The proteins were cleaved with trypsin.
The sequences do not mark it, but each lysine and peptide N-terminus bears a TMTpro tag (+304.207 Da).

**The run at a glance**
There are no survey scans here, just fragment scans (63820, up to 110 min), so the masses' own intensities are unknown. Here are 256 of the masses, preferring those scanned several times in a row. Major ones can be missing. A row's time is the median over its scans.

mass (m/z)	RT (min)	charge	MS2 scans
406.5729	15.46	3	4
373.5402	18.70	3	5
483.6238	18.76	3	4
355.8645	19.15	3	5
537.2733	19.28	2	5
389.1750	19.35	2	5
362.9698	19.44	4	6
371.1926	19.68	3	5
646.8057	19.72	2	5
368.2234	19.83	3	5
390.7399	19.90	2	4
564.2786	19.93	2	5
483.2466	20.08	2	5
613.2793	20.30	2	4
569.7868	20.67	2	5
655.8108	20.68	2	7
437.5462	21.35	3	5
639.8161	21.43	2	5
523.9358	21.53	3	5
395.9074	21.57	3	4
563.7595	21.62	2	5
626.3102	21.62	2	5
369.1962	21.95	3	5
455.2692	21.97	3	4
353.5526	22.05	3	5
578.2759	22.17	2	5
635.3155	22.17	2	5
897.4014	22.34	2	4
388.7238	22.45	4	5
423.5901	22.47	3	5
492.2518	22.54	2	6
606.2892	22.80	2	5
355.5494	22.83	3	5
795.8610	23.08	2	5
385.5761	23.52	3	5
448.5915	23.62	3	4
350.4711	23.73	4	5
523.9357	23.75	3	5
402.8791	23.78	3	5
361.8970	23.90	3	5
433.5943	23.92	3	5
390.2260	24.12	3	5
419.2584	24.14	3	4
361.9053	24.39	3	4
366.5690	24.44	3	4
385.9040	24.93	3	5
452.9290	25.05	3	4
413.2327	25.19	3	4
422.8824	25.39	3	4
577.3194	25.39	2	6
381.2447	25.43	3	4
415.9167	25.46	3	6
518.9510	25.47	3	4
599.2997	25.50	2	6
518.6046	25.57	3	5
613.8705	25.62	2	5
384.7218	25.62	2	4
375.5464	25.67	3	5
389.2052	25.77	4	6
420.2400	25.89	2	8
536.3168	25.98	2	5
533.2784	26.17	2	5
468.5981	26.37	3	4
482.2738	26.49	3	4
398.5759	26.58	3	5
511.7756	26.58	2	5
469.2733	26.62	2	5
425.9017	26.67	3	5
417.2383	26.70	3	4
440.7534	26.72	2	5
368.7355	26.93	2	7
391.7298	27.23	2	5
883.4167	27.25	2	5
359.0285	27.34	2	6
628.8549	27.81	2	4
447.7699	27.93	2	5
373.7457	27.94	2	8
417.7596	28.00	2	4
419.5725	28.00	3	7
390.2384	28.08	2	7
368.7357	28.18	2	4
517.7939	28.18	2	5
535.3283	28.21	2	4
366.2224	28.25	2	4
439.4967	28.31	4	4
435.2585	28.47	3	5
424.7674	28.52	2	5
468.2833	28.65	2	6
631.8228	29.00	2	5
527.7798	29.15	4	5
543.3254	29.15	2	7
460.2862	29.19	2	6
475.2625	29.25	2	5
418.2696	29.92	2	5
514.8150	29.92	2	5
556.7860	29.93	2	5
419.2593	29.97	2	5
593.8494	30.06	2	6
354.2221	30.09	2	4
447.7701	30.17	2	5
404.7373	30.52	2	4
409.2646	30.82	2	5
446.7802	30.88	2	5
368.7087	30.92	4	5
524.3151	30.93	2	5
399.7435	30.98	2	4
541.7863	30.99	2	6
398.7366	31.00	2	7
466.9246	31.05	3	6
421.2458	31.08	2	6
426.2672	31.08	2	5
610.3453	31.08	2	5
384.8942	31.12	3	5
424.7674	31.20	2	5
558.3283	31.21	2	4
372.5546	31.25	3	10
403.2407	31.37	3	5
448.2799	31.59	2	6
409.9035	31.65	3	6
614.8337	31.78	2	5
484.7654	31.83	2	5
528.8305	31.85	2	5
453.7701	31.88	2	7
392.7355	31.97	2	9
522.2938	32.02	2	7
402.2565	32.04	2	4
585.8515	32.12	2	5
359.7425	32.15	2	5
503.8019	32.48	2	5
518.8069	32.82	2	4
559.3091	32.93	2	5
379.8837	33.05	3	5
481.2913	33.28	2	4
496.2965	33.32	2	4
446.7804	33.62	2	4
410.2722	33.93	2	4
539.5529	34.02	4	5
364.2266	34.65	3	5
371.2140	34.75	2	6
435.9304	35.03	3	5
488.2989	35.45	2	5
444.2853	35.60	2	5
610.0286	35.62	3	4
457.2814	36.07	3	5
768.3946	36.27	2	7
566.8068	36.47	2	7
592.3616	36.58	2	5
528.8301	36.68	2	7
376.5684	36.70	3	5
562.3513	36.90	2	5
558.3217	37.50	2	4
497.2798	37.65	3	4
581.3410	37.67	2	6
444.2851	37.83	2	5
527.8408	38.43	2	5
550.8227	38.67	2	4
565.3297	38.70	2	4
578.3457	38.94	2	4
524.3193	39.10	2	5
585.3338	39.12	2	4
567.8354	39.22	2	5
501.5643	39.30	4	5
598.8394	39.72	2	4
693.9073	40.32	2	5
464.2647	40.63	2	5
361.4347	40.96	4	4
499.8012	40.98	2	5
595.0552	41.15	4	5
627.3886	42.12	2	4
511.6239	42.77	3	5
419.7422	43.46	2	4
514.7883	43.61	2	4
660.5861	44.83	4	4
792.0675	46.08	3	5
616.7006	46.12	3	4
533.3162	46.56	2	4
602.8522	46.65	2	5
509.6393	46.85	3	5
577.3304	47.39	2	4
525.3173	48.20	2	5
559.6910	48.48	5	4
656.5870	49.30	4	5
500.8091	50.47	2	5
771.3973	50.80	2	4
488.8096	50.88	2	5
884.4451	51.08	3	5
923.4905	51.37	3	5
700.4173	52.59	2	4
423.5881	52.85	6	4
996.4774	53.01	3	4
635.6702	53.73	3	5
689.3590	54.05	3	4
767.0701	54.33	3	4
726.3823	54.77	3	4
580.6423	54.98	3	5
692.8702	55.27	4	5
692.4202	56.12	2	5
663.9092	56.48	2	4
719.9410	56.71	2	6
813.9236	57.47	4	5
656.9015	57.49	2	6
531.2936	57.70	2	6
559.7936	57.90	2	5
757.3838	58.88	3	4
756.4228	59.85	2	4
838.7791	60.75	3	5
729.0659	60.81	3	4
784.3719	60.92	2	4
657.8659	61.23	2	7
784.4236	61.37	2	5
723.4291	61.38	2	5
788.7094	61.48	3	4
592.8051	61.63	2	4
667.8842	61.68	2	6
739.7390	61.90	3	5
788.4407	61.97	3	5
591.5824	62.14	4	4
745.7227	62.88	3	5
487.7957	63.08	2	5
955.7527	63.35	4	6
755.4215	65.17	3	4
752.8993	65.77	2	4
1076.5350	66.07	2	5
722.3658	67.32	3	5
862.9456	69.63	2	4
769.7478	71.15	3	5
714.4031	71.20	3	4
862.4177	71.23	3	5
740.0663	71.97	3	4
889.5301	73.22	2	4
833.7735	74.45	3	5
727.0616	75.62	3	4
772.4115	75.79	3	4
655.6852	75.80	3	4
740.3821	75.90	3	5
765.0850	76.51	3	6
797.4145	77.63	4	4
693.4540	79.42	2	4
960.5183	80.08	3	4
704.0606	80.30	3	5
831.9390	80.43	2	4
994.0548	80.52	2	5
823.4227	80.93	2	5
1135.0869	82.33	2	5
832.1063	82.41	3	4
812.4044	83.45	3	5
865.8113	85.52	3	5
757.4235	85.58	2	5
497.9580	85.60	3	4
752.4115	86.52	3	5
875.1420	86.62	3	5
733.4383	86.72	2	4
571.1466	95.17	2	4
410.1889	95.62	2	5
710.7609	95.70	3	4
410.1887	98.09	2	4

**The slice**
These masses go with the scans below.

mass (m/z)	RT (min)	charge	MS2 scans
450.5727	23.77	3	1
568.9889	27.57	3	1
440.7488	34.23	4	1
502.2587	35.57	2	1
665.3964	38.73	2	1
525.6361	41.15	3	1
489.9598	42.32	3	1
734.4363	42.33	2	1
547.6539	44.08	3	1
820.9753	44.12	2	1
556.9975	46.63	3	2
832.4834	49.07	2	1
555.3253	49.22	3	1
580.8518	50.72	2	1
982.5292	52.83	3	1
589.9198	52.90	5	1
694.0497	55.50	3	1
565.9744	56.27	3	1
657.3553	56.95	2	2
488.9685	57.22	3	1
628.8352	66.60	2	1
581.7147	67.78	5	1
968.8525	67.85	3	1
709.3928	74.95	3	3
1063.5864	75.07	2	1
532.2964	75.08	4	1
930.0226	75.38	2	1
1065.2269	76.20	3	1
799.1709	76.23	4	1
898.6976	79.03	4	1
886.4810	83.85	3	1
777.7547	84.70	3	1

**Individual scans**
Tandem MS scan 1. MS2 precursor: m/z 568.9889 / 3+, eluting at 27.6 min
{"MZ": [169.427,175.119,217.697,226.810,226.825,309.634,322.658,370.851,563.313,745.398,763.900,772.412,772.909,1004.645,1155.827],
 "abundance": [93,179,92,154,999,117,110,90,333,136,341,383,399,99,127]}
Likeliest peptide: no reliable match

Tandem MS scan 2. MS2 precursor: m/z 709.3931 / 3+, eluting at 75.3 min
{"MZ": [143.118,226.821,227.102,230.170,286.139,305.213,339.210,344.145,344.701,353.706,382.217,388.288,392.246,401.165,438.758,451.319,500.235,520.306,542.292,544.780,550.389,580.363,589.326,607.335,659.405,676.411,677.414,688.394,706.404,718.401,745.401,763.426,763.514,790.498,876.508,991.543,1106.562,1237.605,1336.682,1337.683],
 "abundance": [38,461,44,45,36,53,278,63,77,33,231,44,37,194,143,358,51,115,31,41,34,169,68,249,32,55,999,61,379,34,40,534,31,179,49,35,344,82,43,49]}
Likeliest peptide: SGASVGIDDMVIPEK - confident
Peak assignments: {"451.319": "y1", "580.363": "y2", "677.414": "y3", "339.210": "y3++", "790.498": "y4", "392.246": "b1", "520.306": "b3", "607.335": "b4", "706.404": "b5", "763.426": "b6", "876.508": "b7", "991.543": "b8", "1106.562": "b9", "1237.605": "b10", "1336.682": "b11", "659.405": "y3-H2O", "589.326": "b4-H2O", "688.394": "b5-H2O", "227.102": "PE internal", "286.139": "GID internal", "344.145": "IDD internal", "401.165": "GIDD internal", "305.213": "tag ion", "1337.683": "b11 13C"}

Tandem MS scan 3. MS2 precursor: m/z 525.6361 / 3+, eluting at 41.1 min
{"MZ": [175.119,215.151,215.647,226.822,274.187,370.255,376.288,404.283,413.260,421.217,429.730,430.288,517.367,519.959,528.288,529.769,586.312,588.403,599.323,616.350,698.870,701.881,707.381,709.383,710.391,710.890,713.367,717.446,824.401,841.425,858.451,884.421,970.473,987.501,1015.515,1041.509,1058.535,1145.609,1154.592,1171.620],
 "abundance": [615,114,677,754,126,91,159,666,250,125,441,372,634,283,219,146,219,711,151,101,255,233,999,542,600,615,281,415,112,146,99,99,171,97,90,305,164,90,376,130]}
Likeliest peptide: VLAEQNADVRR - confident
Peak assignments: {"175.119": "y1", "430.288": "y3", "215.647": "y3++", "616.350": "y5", "858.451": "y7", "429.730": "y7++", "987.501": "y8", "1058.535": "y9", "529.769": "y9++", "1171.620": "y10", "586.312": "y10++", "404.283": "b1", "517.367": "b2", "588.403": "b3", "717.446": "b4", "1145.609": "b8", "413.260": "y3-NH3", "528.288": "y4-NH3", "599.323": "y5-NH3", "713.367": "y6-NH3", "841.425": "y7-NH3", "421.217": "y7-NH3++", "970.473": "y8-NH3", "1041.509": "y9-NH3", "1154.592": "y10-NH3", "376.288": "a1", "519.959": "prec-NH3+++"}

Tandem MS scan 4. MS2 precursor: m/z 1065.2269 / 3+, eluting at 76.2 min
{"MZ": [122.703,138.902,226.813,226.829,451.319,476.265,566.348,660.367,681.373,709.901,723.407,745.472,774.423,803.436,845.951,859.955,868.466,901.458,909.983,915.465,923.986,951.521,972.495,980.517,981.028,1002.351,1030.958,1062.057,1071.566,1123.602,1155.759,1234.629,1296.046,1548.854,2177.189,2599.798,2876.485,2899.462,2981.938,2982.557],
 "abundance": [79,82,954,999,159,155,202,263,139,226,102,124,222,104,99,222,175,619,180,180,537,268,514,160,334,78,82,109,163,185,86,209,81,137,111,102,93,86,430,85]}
Likeliest peptide: FRDIDATPVVEGNQLYVAGYDDK - confident
Peak assignments: {"451.319": "y1", "566.348": "y2", "681.373": "y3", "901.458": "y5", "972.495": "y6", "1071.566": "y7", "1234.629": "y8", "723.407": "b3", "951.521": "b5", "476.265": "b5++", "1123.602": "b7", "660.367": "b9++", "709.901": "b10++", "774.423": "b11++", "859.955": "b13++", "923.986": "b14++", "980.517": "b15++", "1062.057": "b16++", "915.465": "b14-NH3++"}

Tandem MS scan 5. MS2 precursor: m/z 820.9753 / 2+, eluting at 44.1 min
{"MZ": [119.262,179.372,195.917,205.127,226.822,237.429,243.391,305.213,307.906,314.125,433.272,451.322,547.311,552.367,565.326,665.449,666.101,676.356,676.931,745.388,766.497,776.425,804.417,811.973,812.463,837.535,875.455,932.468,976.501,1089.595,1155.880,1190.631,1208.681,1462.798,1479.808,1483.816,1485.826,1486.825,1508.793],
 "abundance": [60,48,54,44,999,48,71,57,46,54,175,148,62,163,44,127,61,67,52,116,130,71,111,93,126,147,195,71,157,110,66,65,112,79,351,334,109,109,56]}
Likeliest peptide: QNEQATLTK - confident
Peak assignments: {"451.322": "y1", "552.367": "y2", "665.449": "y3", "766.497": "y4", "837.535": "y5", "1208.681": "y8", "433.272": "b1", "547.311": "b2", "676.356": "b3", "804.417": "b4", "875.455": "b5", "976.501": "b6", "1089.595": "b7", "1190.631": "b8", "776.425": "a4", "811.973": "prec-H2O++", "812.463": "prec-NH3++", "305.213": "tag ion"}

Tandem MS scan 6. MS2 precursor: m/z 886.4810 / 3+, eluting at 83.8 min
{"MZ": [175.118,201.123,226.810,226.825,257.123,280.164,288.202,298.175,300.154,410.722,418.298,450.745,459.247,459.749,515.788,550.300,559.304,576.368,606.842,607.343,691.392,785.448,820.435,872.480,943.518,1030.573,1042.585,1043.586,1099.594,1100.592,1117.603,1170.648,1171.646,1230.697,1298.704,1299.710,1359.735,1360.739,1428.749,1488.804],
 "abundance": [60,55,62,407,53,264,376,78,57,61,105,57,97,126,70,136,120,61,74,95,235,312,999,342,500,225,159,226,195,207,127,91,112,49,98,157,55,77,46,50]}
Likeliest peptide: LGTDEPLSLEGAQVASPALTDLR - confident
Peak assignments: {"175.118": "y1", "288.202": "y2", "785.448": "y7", "872.480": "y8", "943.518": "y9", "1042.585": "y10", "1170.648": "y11", "1298.704": "y13", "418.298": "b1", "576.368": "b3", "691.392": "b4", "820.435": "b5", "1030.573": "b7", "1117.603": "b8", "1230.697": "b9", "1359.735": "b10", "1099.594": "b8-H2O", "201.123": "LS internal", "257.123": "GAQ internal", "280.164": "PLS-H2O internal", "298.175": "PLS internal", "300.154": "LEG internal", "1100.592": "b8-H2O 13C", "1171.646": "y11 13C", "1360.739": "b10 13C"}

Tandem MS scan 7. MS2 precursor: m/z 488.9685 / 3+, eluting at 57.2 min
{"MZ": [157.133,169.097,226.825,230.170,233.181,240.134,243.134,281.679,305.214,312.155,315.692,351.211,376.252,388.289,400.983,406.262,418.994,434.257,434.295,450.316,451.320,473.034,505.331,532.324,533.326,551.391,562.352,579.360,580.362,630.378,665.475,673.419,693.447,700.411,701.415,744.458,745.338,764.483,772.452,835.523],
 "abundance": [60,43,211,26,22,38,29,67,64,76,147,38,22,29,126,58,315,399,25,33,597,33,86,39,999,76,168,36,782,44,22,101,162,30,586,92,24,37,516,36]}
Likeliest peptide: EVPAAIQ[+0.9840]K - confident
Peak assignments: {"451.320": "y1", "580.362": "y2", "693.447": "y3", "764.483": "y4", "835.523": "y5", "434.257": "b1", "533.326": "b2", "630.378": "b3", "701.415": "b4", "772.452": "b5", "434.295": "y1-NH3", "562.352": "y2-H2O", "406.262": "a1", "505.331": "a2", "673.419": "a4", "744.458": "a5", "169.097": "PA internal", "240.134": "PAA internal", "243.134": "IQ[+0.9840] internal", "305.214": "tag ion"}

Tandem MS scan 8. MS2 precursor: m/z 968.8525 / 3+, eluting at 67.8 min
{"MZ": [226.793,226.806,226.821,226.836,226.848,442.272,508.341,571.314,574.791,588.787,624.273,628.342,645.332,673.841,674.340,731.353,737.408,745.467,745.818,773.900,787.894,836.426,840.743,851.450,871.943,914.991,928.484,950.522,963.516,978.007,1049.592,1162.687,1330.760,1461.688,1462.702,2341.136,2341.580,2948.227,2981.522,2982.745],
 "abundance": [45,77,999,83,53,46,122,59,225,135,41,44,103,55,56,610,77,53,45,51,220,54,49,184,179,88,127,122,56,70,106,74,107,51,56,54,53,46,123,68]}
Likeliest peptide: HEGPEGAGHLGDLPALVVNNDGK - confident
Peak assignments: {"508.341": "y2", "737.408": "y4", "851.450": "y5", "950.522": "y6", "1049.592": "y7", "1162.687": "y8", "1330.760": "y10", "442.272": "b1", "571.314": "b2", "628.342": "b3", "588.787": "b9++", "645.332": "b10++", "673.841": "b11++", "1461.688": "b12", "731.353": "b12++", "787.894": "b13++", "836.426": "b14++", "871.943": "b15++", "928.484": "b16++", "978.007": "b17++", "674.340": "b11++ 13C", "1462.702": "b12 13C"}

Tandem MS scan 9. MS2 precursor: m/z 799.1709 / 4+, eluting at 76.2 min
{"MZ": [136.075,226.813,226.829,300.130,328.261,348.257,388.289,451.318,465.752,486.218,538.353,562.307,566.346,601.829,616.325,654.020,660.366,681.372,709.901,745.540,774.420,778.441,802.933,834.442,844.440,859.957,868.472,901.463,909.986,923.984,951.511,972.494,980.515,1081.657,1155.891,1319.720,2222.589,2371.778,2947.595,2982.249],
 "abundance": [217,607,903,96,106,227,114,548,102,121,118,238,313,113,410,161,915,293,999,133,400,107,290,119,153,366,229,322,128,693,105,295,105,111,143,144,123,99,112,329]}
Same neutral mass as scan 4, in a different charge state and at about the same time. The peaks in common include that scan's b13++, b14++, b15++, y1, y2, y3, y5 and y6.
Likeliest peptide: FRDIDATPVVEGNQLYVAGYDDK - confident
Peak assignments: {"451.318": "y1", "566.346": "y2", "681.372": "y3", "844.440": "y4", "901.463": "y5", "972.494": "y6", "951.511": "b5", "562.307": "b7++", "1319.720": "b9", "660.366": "b9++", "709.901": "b10++", "774.420": "b11++", "802.933": "b12++", "859.957": "b13++", "923.984": "b14++", "980.515": "b15++", "601.829": "b8-H2O++", "300.130": "GNQ internal", "136.075": "Y immonium"}

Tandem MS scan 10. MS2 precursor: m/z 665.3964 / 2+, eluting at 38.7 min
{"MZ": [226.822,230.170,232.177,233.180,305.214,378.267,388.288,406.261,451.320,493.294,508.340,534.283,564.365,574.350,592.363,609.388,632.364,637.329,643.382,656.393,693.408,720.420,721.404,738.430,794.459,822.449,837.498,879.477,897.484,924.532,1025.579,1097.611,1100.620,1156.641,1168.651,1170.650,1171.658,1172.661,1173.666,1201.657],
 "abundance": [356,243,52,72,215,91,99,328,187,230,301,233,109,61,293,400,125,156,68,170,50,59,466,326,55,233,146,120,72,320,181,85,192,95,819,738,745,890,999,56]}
Likeliest peptide: TSDITGK - doubtful; or TSDTIGK - doubtful
These differ by one swap of neighbours.
Peak assignments under the best match: {"451.320": "y1", "508.340": "y2", "609.388": "y3", "837.498": "y5", "924.532": "y6", "406.261": "b1", "493.294": "b2", "721.404": "b4", "822.449": "b5", "879.477": "b6", "592.363": "y3-NH3", "378.267": "a1", "693.408": "a4", "794.459": "a5", "656.393": "prec-H2O++", "305.214": "tag ion"}

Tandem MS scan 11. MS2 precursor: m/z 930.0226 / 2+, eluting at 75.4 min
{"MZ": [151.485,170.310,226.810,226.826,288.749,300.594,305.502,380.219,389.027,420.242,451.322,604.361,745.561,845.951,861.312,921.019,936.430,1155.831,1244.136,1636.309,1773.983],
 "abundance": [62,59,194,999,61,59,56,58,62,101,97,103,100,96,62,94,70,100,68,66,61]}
Likeliest peptide: no reliable match

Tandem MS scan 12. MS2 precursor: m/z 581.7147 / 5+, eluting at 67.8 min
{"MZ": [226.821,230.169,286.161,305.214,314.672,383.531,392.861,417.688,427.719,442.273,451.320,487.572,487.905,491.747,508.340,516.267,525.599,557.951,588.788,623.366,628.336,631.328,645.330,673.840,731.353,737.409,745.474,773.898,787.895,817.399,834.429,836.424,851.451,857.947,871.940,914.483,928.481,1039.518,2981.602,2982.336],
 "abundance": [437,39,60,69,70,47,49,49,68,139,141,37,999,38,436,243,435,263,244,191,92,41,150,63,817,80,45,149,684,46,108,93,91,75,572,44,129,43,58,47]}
The same neutral mass as scan 8, in a different charge state and at about the same time. Recurring here: that scan's b12++, b13++, b14++, b15++, b16++, y2, y4 and y5.
Likeliest peptide: HEGPEGAGHLGDLPALVVNNDGK - confident
Peak assignments: {"451.320": "y1", "508.340": "y2", "623.366": "y3", "737.409": "y4", "851.451": "y5", "442.273": "b1", "286.161": "b2++", "628.336": "b3", "314.672": "b3++", "427.719": "b5++", "491.747": "b7++", "1039.518": "b8", "588.788": "b9++", "392.861": "b9+++", "645.330": "b10++", "673.840": "b11++", "731.353": "b12++", "487.905": "b12+++", "787.895": "b13++", "525.599": "b13+++", "836.424": "b14++", "557.951": "b14+++", "871.940": "b15++", "928.481": "b16++", "834.429": "y5-NH3", "305.214": "tag ion"}

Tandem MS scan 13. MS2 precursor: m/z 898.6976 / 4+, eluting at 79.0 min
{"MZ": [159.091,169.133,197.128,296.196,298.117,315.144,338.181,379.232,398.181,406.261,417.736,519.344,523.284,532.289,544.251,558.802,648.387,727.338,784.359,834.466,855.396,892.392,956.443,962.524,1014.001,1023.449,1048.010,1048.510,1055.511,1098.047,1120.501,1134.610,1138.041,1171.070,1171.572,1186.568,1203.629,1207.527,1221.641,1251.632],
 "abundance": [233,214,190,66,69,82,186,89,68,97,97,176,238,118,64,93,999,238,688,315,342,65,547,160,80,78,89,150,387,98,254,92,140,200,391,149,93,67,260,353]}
Likeliest peptide: TLEWQTASPPPHDNFSVEPVVTAGPYEYR - confident
Peak assignments: {"338.181": "y2", "727.338": "y5", "784.359": "y6", "855.396": "y7", "956.443": "y8", "1055.511": "y9", "1251.632": "y11", "406.261": "b1", "519.344": "b2", "648.387": "b3", "834.466": "b4", "962.524": "b5", "1134.610": "b7", "1221.641": "b8", "1171.070": "b18++", "1203.629": "b8-H2O", "1048.010": "b16-H2O++", "1048.510": "b16-NH3++", "169.133": "PV-CO internal", "197.128": "PV internal", "296.196": "PVV internal", "315.144": "WQ internal", "544.251": "PPPHD internal", "159.091": "W immonium", "1171.572": "b18++ 13C"}

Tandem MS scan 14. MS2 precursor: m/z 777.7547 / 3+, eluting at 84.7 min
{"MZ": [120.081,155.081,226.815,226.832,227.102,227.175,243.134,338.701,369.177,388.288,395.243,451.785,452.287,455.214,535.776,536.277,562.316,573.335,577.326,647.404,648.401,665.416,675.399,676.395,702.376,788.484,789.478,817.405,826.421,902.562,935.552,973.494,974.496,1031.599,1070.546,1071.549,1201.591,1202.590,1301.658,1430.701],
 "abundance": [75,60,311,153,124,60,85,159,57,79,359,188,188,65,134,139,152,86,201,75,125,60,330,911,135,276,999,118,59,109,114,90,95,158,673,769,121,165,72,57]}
Likeliest peptide: SAGGVLIEVMPGVDEAVVER - confident
Peak assignments: {"573.335": "y5", "702.376": "y6", "817.405": "y7", "973.494": "y9", "1070.546": "y10", "535.776": "y10++", "1201.591": "y11", "577.326": "b4", "676.395": "b5", "789.478": "b6", "902.562": "b7", "1031.599": "b8", "648.401": "a5", "155.081": "PG internal", "227.175": "LI internal", "243.134": "IE internal", "369.177": "PGVD internal", "536.277": "y10++ 13C", "974.496": "y9 13C", "1071.549": "y10 13C", "1202.590": "y11 13C"}

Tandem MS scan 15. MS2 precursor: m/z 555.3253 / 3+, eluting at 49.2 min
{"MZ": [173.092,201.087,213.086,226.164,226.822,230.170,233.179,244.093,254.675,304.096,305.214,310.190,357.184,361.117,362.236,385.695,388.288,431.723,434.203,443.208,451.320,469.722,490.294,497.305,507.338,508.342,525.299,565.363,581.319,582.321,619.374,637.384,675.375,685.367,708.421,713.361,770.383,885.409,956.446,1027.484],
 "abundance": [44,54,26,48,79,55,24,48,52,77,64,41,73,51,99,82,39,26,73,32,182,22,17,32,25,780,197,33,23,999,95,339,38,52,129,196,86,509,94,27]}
Likeliest peptide: GQANPDLVNK - fairly confident
Peak assignments: {"451.320": "y1", "226.164": "y1++", "565.363": "y2", "362.236": "b1", "490.294": "b2", "675.375": "b4", "305.214": "tag ion"}
Another precursor seems to contribute: GYGMGDAAEGK/3 at m/z 555.29, with y2 508.342, b2 525.299, b3 582.321, y3 637.384, y4 708.421, b4 713.361, b5 770.383, b6 885.409, b7 956.446, b8 1027.484

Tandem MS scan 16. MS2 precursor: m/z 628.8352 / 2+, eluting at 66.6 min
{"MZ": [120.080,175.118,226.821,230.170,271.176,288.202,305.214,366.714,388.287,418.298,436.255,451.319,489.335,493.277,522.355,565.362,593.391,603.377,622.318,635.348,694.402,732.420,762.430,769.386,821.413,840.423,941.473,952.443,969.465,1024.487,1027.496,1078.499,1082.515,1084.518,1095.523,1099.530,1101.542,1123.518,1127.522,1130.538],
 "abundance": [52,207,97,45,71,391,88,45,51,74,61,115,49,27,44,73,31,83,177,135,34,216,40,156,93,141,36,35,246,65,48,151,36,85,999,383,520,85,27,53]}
Likeliest peptide: MGEFAELR - confident
Peak assignments: {"175.118": "y1", "288.202": "y2", "635.348": "y5", "821.413": "y7", "436.255": "b1", "493.277": "b2", "622.318": "b3", "769.386": "b4", "840.423": "b5", "969.465": "b6", "271.176": "y2-NH3", "941.473": "a6", "120.080": "F immonium", "305.214": "tag ion"}

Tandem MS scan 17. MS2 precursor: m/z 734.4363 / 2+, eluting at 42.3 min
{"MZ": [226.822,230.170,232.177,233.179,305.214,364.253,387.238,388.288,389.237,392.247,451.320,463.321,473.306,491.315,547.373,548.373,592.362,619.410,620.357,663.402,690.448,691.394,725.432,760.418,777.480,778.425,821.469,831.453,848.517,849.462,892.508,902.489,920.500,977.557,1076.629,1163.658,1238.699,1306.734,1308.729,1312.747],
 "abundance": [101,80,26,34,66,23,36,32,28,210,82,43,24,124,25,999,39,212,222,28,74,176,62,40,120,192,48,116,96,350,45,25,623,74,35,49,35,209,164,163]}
Likeliest peptide: SVEASAAPK - confident
Peak assignments: {"451.320": "y1", "548.373": "y2", "619.410": "y3", "690.448": "y4", "777.480": "y5", "848.517": "y6", "977.557": "y7", "1076.629": "y8", "392.247": "b1", "491.315": "b2", "620.357": "b3", "691.394": "b4", "778.425": "b5", "849.462": "b6", "920.500": "b7", "473.306": "b2-H2O", "760.418": "b5-H2O", "831.453": "b6-H2O", "902.489": "b7-H2O", "364.253": "a1", "463.321": "a2", "592.362": "a3", "663.402": "a4", "821.469": "a6", "892.508": "a7", "725.432": "prec-H2O++", "305.214": "tag ion"}

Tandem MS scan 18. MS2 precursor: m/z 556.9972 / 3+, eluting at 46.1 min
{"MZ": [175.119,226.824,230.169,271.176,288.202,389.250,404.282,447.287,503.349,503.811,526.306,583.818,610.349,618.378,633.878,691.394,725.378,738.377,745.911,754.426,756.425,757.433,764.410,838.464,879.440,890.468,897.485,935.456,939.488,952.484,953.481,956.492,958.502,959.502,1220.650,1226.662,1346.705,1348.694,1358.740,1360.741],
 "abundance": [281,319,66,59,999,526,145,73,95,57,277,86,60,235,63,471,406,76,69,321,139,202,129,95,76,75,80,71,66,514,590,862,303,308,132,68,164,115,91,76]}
Likeliest peptide: VVN[+0.9840]SKEDIR - confident
Peak assignments: {"175.119": "y1", "288.202": "y2", "526.306": "y6++", "583.818": "y7++", "404.282": "b1", "503.349": "b2", "618.378": "b3", "633.878": "b6++", "691.394": "b7++", "271.176": "y2-NH3", "764.410": "N[+0.9840]SKE internal"}

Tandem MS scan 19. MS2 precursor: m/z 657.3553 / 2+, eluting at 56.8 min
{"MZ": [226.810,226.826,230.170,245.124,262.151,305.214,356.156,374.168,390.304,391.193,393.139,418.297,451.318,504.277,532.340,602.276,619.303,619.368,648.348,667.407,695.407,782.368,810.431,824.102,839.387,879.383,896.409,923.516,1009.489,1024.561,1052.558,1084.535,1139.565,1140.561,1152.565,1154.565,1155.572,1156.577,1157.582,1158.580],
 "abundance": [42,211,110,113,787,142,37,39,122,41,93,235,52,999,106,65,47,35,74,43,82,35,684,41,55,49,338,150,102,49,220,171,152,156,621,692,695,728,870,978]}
Likeliest peptide: LGGYDLESR - confident
Peak assignments: {"262.151": "y2", "391.193": "y3", "504.277": "y4", "619.303": "y5", "782.368": "y6", "839.387": "y7", "896.409": "y8", "418.297": "b1", "532.340": "b3", "695.407": "b4", "810.431": "b5", "923.516": "b6", "1052.558": "b7", "245.124": "y2-NH3", "374.168": "y3-NH3", "602.276": "y5-NH3", "879.383": "y8-NH3", "390.304": "a1", "667.407": "a4", "1024.561": "a7", "648.348": "prec-H2O++", "393.139": "GGYD internal", "305.214": "tag ion"}

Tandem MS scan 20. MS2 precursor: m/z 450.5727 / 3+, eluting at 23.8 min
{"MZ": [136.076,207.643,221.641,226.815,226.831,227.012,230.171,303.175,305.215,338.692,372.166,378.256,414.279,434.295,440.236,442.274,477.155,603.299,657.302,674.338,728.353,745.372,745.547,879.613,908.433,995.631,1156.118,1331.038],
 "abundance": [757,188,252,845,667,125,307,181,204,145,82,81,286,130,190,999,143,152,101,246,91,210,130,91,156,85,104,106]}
Likeliest peptide: HYAAYHQR - confident
Peak assignments: {"303.175": "y2", "440.236": "y3", "603.299": "y4", "674.338": "y5", "745.372": "y6", "908.433": "y7", "442.274": "b1", "221.641": "b1++", "338.692": "b3++", "657.302": "y5-NH3", "728.353": "y6-NH3", "414.279": "a1", "372.166": "AYH internal", "136.076": "Y immonium", "305.215": "tag ion"}

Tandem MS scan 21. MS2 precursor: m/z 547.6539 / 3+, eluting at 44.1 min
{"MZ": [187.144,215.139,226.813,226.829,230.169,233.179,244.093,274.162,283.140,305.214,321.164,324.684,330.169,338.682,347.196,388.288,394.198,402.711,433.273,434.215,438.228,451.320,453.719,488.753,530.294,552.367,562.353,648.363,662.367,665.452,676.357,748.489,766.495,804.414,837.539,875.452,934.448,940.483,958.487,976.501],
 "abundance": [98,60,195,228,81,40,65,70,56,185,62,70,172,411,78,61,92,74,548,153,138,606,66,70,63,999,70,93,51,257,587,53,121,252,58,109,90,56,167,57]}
Same neutral mass as scan 5, at another charge and at about the same time. Recurring here: scan 5's b4, b5, b6, y1, y2, y3, y4 and y5.
Likeliest peptide: QNEQATLTK - confident
Peak assignments: {"451.320": "y1", "552.367": "y2", "665.452": "y3", "766.495": "y4", "837.539": "y5", "433.273": "b1", "676.357": "b3", "804.414": "b4", "875.452": "b5", "976.501": "b6", "748.489": "y4-H2O", "530.294": "b2-NH3", "958.487": "b6-H2O", "648.363": "a3", "187.144": "TL-CO internal", "215.139": "TL internal", "244.093": "NE internal", "305.214": "tag ion"}

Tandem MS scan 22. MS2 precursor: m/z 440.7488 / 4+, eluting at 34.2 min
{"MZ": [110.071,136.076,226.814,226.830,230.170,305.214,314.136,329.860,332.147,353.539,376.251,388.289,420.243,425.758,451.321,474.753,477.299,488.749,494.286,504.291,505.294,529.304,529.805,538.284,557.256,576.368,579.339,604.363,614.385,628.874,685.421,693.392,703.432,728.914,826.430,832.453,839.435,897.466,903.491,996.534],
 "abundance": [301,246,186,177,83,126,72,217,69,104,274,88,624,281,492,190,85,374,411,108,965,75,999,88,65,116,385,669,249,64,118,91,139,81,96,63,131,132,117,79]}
Likeliest peptide: DPQGHHVAYK - confident
Peak assignments: {"451.321": "y1", "614.385": "y2", "685.421": "y3", "529.805": "y6++", "353.539": "y6+++", "420.243": "b1", "839.435": "b5", "488.749": "b6++", "538.284": "b7++", "332.147": "GHH internal", "557.256": "PQGHH internal", "110.071": "H immonium", "136.076": "Y immonium", "305.214": "tag ion"}

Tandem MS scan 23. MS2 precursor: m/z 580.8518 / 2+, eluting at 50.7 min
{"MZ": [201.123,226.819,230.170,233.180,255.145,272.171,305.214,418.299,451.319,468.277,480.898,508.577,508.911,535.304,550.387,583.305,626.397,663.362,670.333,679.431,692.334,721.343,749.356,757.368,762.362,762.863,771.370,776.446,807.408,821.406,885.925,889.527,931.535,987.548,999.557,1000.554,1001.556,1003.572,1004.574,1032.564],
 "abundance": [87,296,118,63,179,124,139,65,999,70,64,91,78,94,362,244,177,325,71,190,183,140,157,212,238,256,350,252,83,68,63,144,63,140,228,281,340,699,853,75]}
Likeliest peptide: TEQILPR - tentative
Peak assignments: {"272.171": "y2", "626.397": "y5", "535.304": "b2", "663.362": "b3", "776.446": "b4", "889.527": "b5", "255.145": "y2-NH3", "305.214": "tag ion"}

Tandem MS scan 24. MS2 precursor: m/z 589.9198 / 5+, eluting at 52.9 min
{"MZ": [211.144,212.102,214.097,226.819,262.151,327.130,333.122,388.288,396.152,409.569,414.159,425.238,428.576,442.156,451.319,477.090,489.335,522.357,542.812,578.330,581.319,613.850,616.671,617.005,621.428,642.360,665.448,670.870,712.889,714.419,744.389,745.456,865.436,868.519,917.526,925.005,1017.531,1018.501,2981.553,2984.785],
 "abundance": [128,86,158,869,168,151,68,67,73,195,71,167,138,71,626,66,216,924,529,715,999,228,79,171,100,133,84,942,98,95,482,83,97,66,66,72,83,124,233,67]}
Likeliest peptide: RGAAPAAGGAAAGGM[+15.9949]PLVDPNDSVAK - fairly confident
Peak assignments: {"451.319": "y1", "522.357": "y2", "621.428": "y3", "542.812": "b10++", "578.330": "b11++", "613.850": "b12++", "642.360": "b13++", "670.870": "b14++", "744.389": "b15++", "211.144": "PL internal", "212.102": "PN internal", "327.130": "DPN internal", "333.122": "AGGM[+15.9949] internal", "414.159": "PNDS internal", "425.238": "PLVD internal", "442.156": "DPND internal"}

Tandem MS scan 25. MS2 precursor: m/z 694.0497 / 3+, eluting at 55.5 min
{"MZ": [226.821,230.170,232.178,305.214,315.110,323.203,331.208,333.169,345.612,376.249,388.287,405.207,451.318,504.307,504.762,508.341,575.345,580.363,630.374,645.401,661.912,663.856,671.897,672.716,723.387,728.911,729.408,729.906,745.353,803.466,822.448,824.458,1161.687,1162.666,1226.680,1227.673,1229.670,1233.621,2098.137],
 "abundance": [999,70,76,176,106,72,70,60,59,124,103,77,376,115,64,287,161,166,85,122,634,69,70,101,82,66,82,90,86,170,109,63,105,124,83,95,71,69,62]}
Likeliest peptide: M[+15.9949]LEDQNLISAHGK - fairly confident
Peak assignments: {"451.318": "y1", "508.341": "y2", "645.401": "y3", "323.203": "y3++", "803.466": "y5", "630.374": "b3-CH4SO", "672.716": "prec-CH4SO+++", "305.214": "tag ion"}

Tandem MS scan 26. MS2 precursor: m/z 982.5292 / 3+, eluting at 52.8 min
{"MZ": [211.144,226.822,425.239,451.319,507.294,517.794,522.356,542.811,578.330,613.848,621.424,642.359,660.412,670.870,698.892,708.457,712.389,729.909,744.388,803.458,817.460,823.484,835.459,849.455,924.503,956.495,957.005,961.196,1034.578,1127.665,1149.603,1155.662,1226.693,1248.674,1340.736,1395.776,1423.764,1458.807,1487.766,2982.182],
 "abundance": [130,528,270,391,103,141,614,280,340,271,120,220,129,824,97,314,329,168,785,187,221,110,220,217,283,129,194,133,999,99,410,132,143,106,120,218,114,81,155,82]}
The same neutral mass as scan 24, in a different charge state and at about the same time. Recurring here: that scan's b11++, b12++, b13++, b14++, b15++, y1, y2 and y3.
Likeliest peptide: RGAAPAAGGAAAGGM[+15.9949]PLVDPNDSVAK - confident
Peak assignments: {"451.319": "y1", "522.356": "y2", "621.424": "y3", "708.457": "y4", "823.484": "y5", "1034.578": "y7", "517.794": "y7++", "1149.603": "y8", "1248.674": "y9", "1458.807": "y11", "729.909": "y11++", "660.412": "b4", "507.294": "b9++", "542.811": "b10++", "1155.662": "b11", "578.330": "b11++", "1226.693": "b12", "613.848": "b12++", "642.359": "b13++", "1340.736": "b14", "670.870": "b14++", "1487.766": "b15", "744.388": "b15++", "849.455": "b17++", "956.495": "b19++", "1423.764": "b15-CH4SO", "1127.665": "a11", "961.196": "prec-CH4SO+++", "211.144": "PL internal", "425.239": "PLVD internal", "957.005": "b19++ 13C"}

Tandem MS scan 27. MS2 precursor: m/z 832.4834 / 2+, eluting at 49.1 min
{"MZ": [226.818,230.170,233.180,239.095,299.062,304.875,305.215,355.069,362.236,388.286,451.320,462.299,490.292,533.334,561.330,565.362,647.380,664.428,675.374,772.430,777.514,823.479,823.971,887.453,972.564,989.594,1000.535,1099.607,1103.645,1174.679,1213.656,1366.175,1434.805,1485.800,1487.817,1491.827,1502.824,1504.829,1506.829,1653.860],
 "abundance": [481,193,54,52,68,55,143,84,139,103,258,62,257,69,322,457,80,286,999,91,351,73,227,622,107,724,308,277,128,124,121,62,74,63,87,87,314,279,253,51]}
The same neutral mass as scan 15, in a different charge state and at about the same time. Recurring here: scan 15's b1, b2, b4, y1 and y2.
Likeliest peptide: GQANPDLVNK - confident
Peak assignments: {"451.320": "y1", "565.362": "y2", "664.428": "y3", "777.514": "y4", "989.594": "y6", "1103.645": "y7", "1174.679": "y8", "362.236": "b1", "490.292": "b2", "561.330": "b3", "675.374": "b4", "772.430": "b5", "887.453": "b6", "1000.535": "b7", "1099.607": "b8", "1213.656": "b9", "972.564": "y6-NH3", "462.299": "a2", "533.334": "a3", "647.380": "a4", "823.479": "prec-H2O++", "823.971": "prec-NH3++", "305.215": "tag ion"}

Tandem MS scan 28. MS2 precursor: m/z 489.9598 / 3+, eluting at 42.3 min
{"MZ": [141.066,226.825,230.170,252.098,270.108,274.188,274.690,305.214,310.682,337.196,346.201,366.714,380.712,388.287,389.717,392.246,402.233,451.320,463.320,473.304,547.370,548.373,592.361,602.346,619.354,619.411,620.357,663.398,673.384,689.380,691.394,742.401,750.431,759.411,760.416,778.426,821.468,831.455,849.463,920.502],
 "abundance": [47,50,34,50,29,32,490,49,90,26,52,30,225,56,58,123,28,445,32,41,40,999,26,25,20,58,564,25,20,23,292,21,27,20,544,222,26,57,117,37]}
Same neutral mass as scan 17, in a different charge state and at about the same time. Recurring here: scan 17's b3, b4, b5, b6, b7, y1, y2 and y3.
Likeliest peptide: SVEASAAPK - confident
Peak assignments: {"451.320": "y1", "548.373": "y2", "274.690": "y2++", "619.411": "y3", "392.246": "b1", "620.357": "b3", "691.394": "b4", "778.426": "b5", "849.463": "b6", "920.502": "b7", "473.304": "b2-H2O", "602.346": "b3-H2O", "673.384": "b4-H2O", "760.416": "b5-H2O", "831.455": "b6-H2O", "463.320": "a2", "592.361": "a3", "663.398": "a4", "750.431": "a5", "821.468": "a6", "305.214": "tag ion"}

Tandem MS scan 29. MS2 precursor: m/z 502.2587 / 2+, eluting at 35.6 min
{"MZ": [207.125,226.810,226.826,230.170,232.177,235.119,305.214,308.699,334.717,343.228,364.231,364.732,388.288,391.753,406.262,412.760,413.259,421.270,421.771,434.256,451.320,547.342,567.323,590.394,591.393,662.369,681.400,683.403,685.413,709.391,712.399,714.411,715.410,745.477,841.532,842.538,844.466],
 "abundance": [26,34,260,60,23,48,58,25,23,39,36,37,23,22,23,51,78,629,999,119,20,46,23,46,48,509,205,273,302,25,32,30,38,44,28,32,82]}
Likeliest peptide: unassigned

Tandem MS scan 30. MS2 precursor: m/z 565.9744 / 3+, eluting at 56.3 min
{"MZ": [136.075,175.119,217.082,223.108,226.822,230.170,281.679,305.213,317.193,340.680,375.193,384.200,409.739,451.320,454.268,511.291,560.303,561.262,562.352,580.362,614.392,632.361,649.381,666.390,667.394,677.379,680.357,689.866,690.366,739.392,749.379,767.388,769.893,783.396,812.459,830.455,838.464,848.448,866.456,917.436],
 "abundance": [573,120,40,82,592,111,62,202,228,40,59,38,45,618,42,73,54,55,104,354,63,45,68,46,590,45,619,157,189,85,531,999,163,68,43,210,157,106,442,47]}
Likeliest peptide: PYDSVYSEK - confident
Peak assignments: {"451.320": "y1", "580.362": "y2", "667.394": "y3", "830.455": "y4", "680.357": "b3", "767.388": "b4", "866.456": "b5", "562.352": "y2-H2O", "281.679": "y2-H2O++", "649.381": "y3-H2O", "749.379": "b4-H2O", "848.448": "b5-H2O", "739.392": "a4", "838.464": "a5", "560.303": "prec-NH3+++", "217.082": "SE internal", "136.075": "Y immonium", "305.213": "tag ion"}

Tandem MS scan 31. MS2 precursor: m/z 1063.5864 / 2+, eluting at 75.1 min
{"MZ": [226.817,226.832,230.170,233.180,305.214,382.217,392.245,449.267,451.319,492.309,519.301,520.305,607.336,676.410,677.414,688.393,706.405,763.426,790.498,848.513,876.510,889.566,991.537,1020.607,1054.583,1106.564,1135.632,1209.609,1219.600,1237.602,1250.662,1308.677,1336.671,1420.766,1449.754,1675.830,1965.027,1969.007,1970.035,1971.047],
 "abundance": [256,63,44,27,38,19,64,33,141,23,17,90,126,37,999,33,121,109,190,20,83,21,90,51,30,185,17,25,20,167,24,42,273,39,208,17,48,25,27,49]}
Same neutral mass as scan 2, in a different charge state and at about the same time. The peaks in common include that scan's b7, b8, b9, b10, b11, y1, y3 and y4.
Likeliest peptide: SGASVGIDDMVIPEK - confident
Peak assignments: {"451.319": "y1", "677.414": "y3", "790.498": "y4", "889.566": "y5", "1020.607": "y6", "1135.632": "y7", "1250.662": "y8", "1420.766": "y10", "392.245": "b1", "449.267": "b2", "520.305": "b3", "607.336": "b4", "706.405": "b5", "763.426": "b6", "876.510": "b7", "991.537": "b8", "1106.564": "b9", "1237.602": "b10", "1336.671": "b11", "1449.754": "b12", "688.393": "b5-H2O", "1219.600": "b10-H2O", "492.309": "a3", "848.513": "a7", "1209.609": "a10", "1308.677": "a11", "1054.583": "prec-H2O++", "305.214": "tag ion"}

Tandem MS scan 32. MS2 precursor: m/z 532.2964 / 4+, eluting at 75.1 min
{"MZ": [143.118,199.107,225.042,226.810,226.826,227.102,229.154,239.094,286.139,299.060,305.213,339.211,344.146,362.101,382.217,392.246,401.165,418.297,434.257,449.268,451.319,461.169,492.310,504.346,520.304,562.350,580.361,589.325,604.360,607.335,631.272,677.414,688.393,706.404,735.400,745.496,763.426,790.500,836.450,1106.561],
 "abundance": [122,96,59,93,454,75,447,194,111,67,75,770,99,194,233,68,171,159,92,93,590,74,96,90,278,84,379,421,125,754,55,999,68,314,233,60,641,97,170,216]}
Same neutral mass as scan 2, at another charge and at about the same time. Recurring here: scan 2's b5, b6, b9, y1, y2, y3, y3++ and y4.
Likeliest peptide: SGASVGIDDMVIPEK - confident
Peak assignments: {"451.319": "y1", "580.361": "y2", "677.414": "y3", "339.211": "y3++", "790.500": "y4", "392.246": "b1", "449.268": "b2", "520.304": "b3", "607.335": "b4", "706.404": "b5", "763.426": "b6", "1106.561": "b9", "562.350": "y2-H2O", "589.325": "b4-H2O", "688.393": "b5-H2O", "492.310": "a3", "199.107": "PE-CO internal", "227.102": "PE internal", "286.139": "GID internal", "344.146": "IDD internal", "362.101": "DDM internal", "401.165": "GIDD internal", "461.169": "DDMV internal", "305.213": "tag ion"}

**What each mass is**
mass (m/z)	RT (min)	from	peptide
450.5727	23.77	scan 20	HYAAYHQR
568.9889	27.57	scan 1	unlabelled
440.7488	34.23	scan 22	DPQGHHVAYK
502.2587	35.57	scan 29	unlabelled
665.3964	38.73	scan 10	TSDITGK (only a guess)
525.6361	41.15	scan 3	VLAEQNADVRR
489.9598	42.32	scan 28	SVEASAAPK
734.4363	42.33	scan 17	SVEASAAPK
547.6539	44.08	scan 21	QNEQATLTK
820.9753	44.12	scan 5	QNEQATLTK
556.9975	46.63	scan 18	VVN[+0.9840]SKEDIR
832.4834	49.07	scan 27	GQANPDLVNK
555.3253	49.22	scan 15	GQANPDLVNK
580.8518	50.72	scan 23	TEQILPR (uncertain)
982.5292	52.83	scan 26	RGAAPAAGGAAAGGM[+15.9949]PLVDPNDSVAK
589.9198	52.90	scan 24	RGAAPAAGGAAAGGM[+15.9949]PLVDPNDSVAK
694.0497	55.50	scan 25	M[+15.9949]LEDQNLISAHGK
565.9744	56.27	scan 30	PYDSVYSEK
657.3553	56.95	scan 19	LGGYDLESR
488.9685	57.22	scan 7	EVPAAIQ[+0.9840]K
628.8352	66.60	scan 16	MGEFAELR
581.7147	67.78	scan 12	HEGPEGAGHLGDLPALVVNNDGK
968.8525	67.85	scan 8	HEGPEGAGHLGDLPALVVNNDGK
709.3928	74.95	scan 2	SGASVGIDDMVIPEK
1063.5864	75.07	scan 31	SGASVGIDDMVIPEK
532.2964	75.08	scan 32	SGASVGIDDMVIPEK
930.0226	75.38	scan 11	unlabelled
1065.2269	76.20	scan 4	FRDIDATPVVEGNQLYVAGYDDK
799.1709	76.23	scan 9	FRDIDATPVVEGNQLYVAGYDDK
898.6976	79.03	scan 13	TLEWQTASPPPHDNFSVEPVVTAGPYEYR
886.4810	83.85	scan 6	LGTDEPLSLEGAQVASPALTDLR
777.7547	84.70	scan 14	SAGGVLIEVMPGVDEAVVER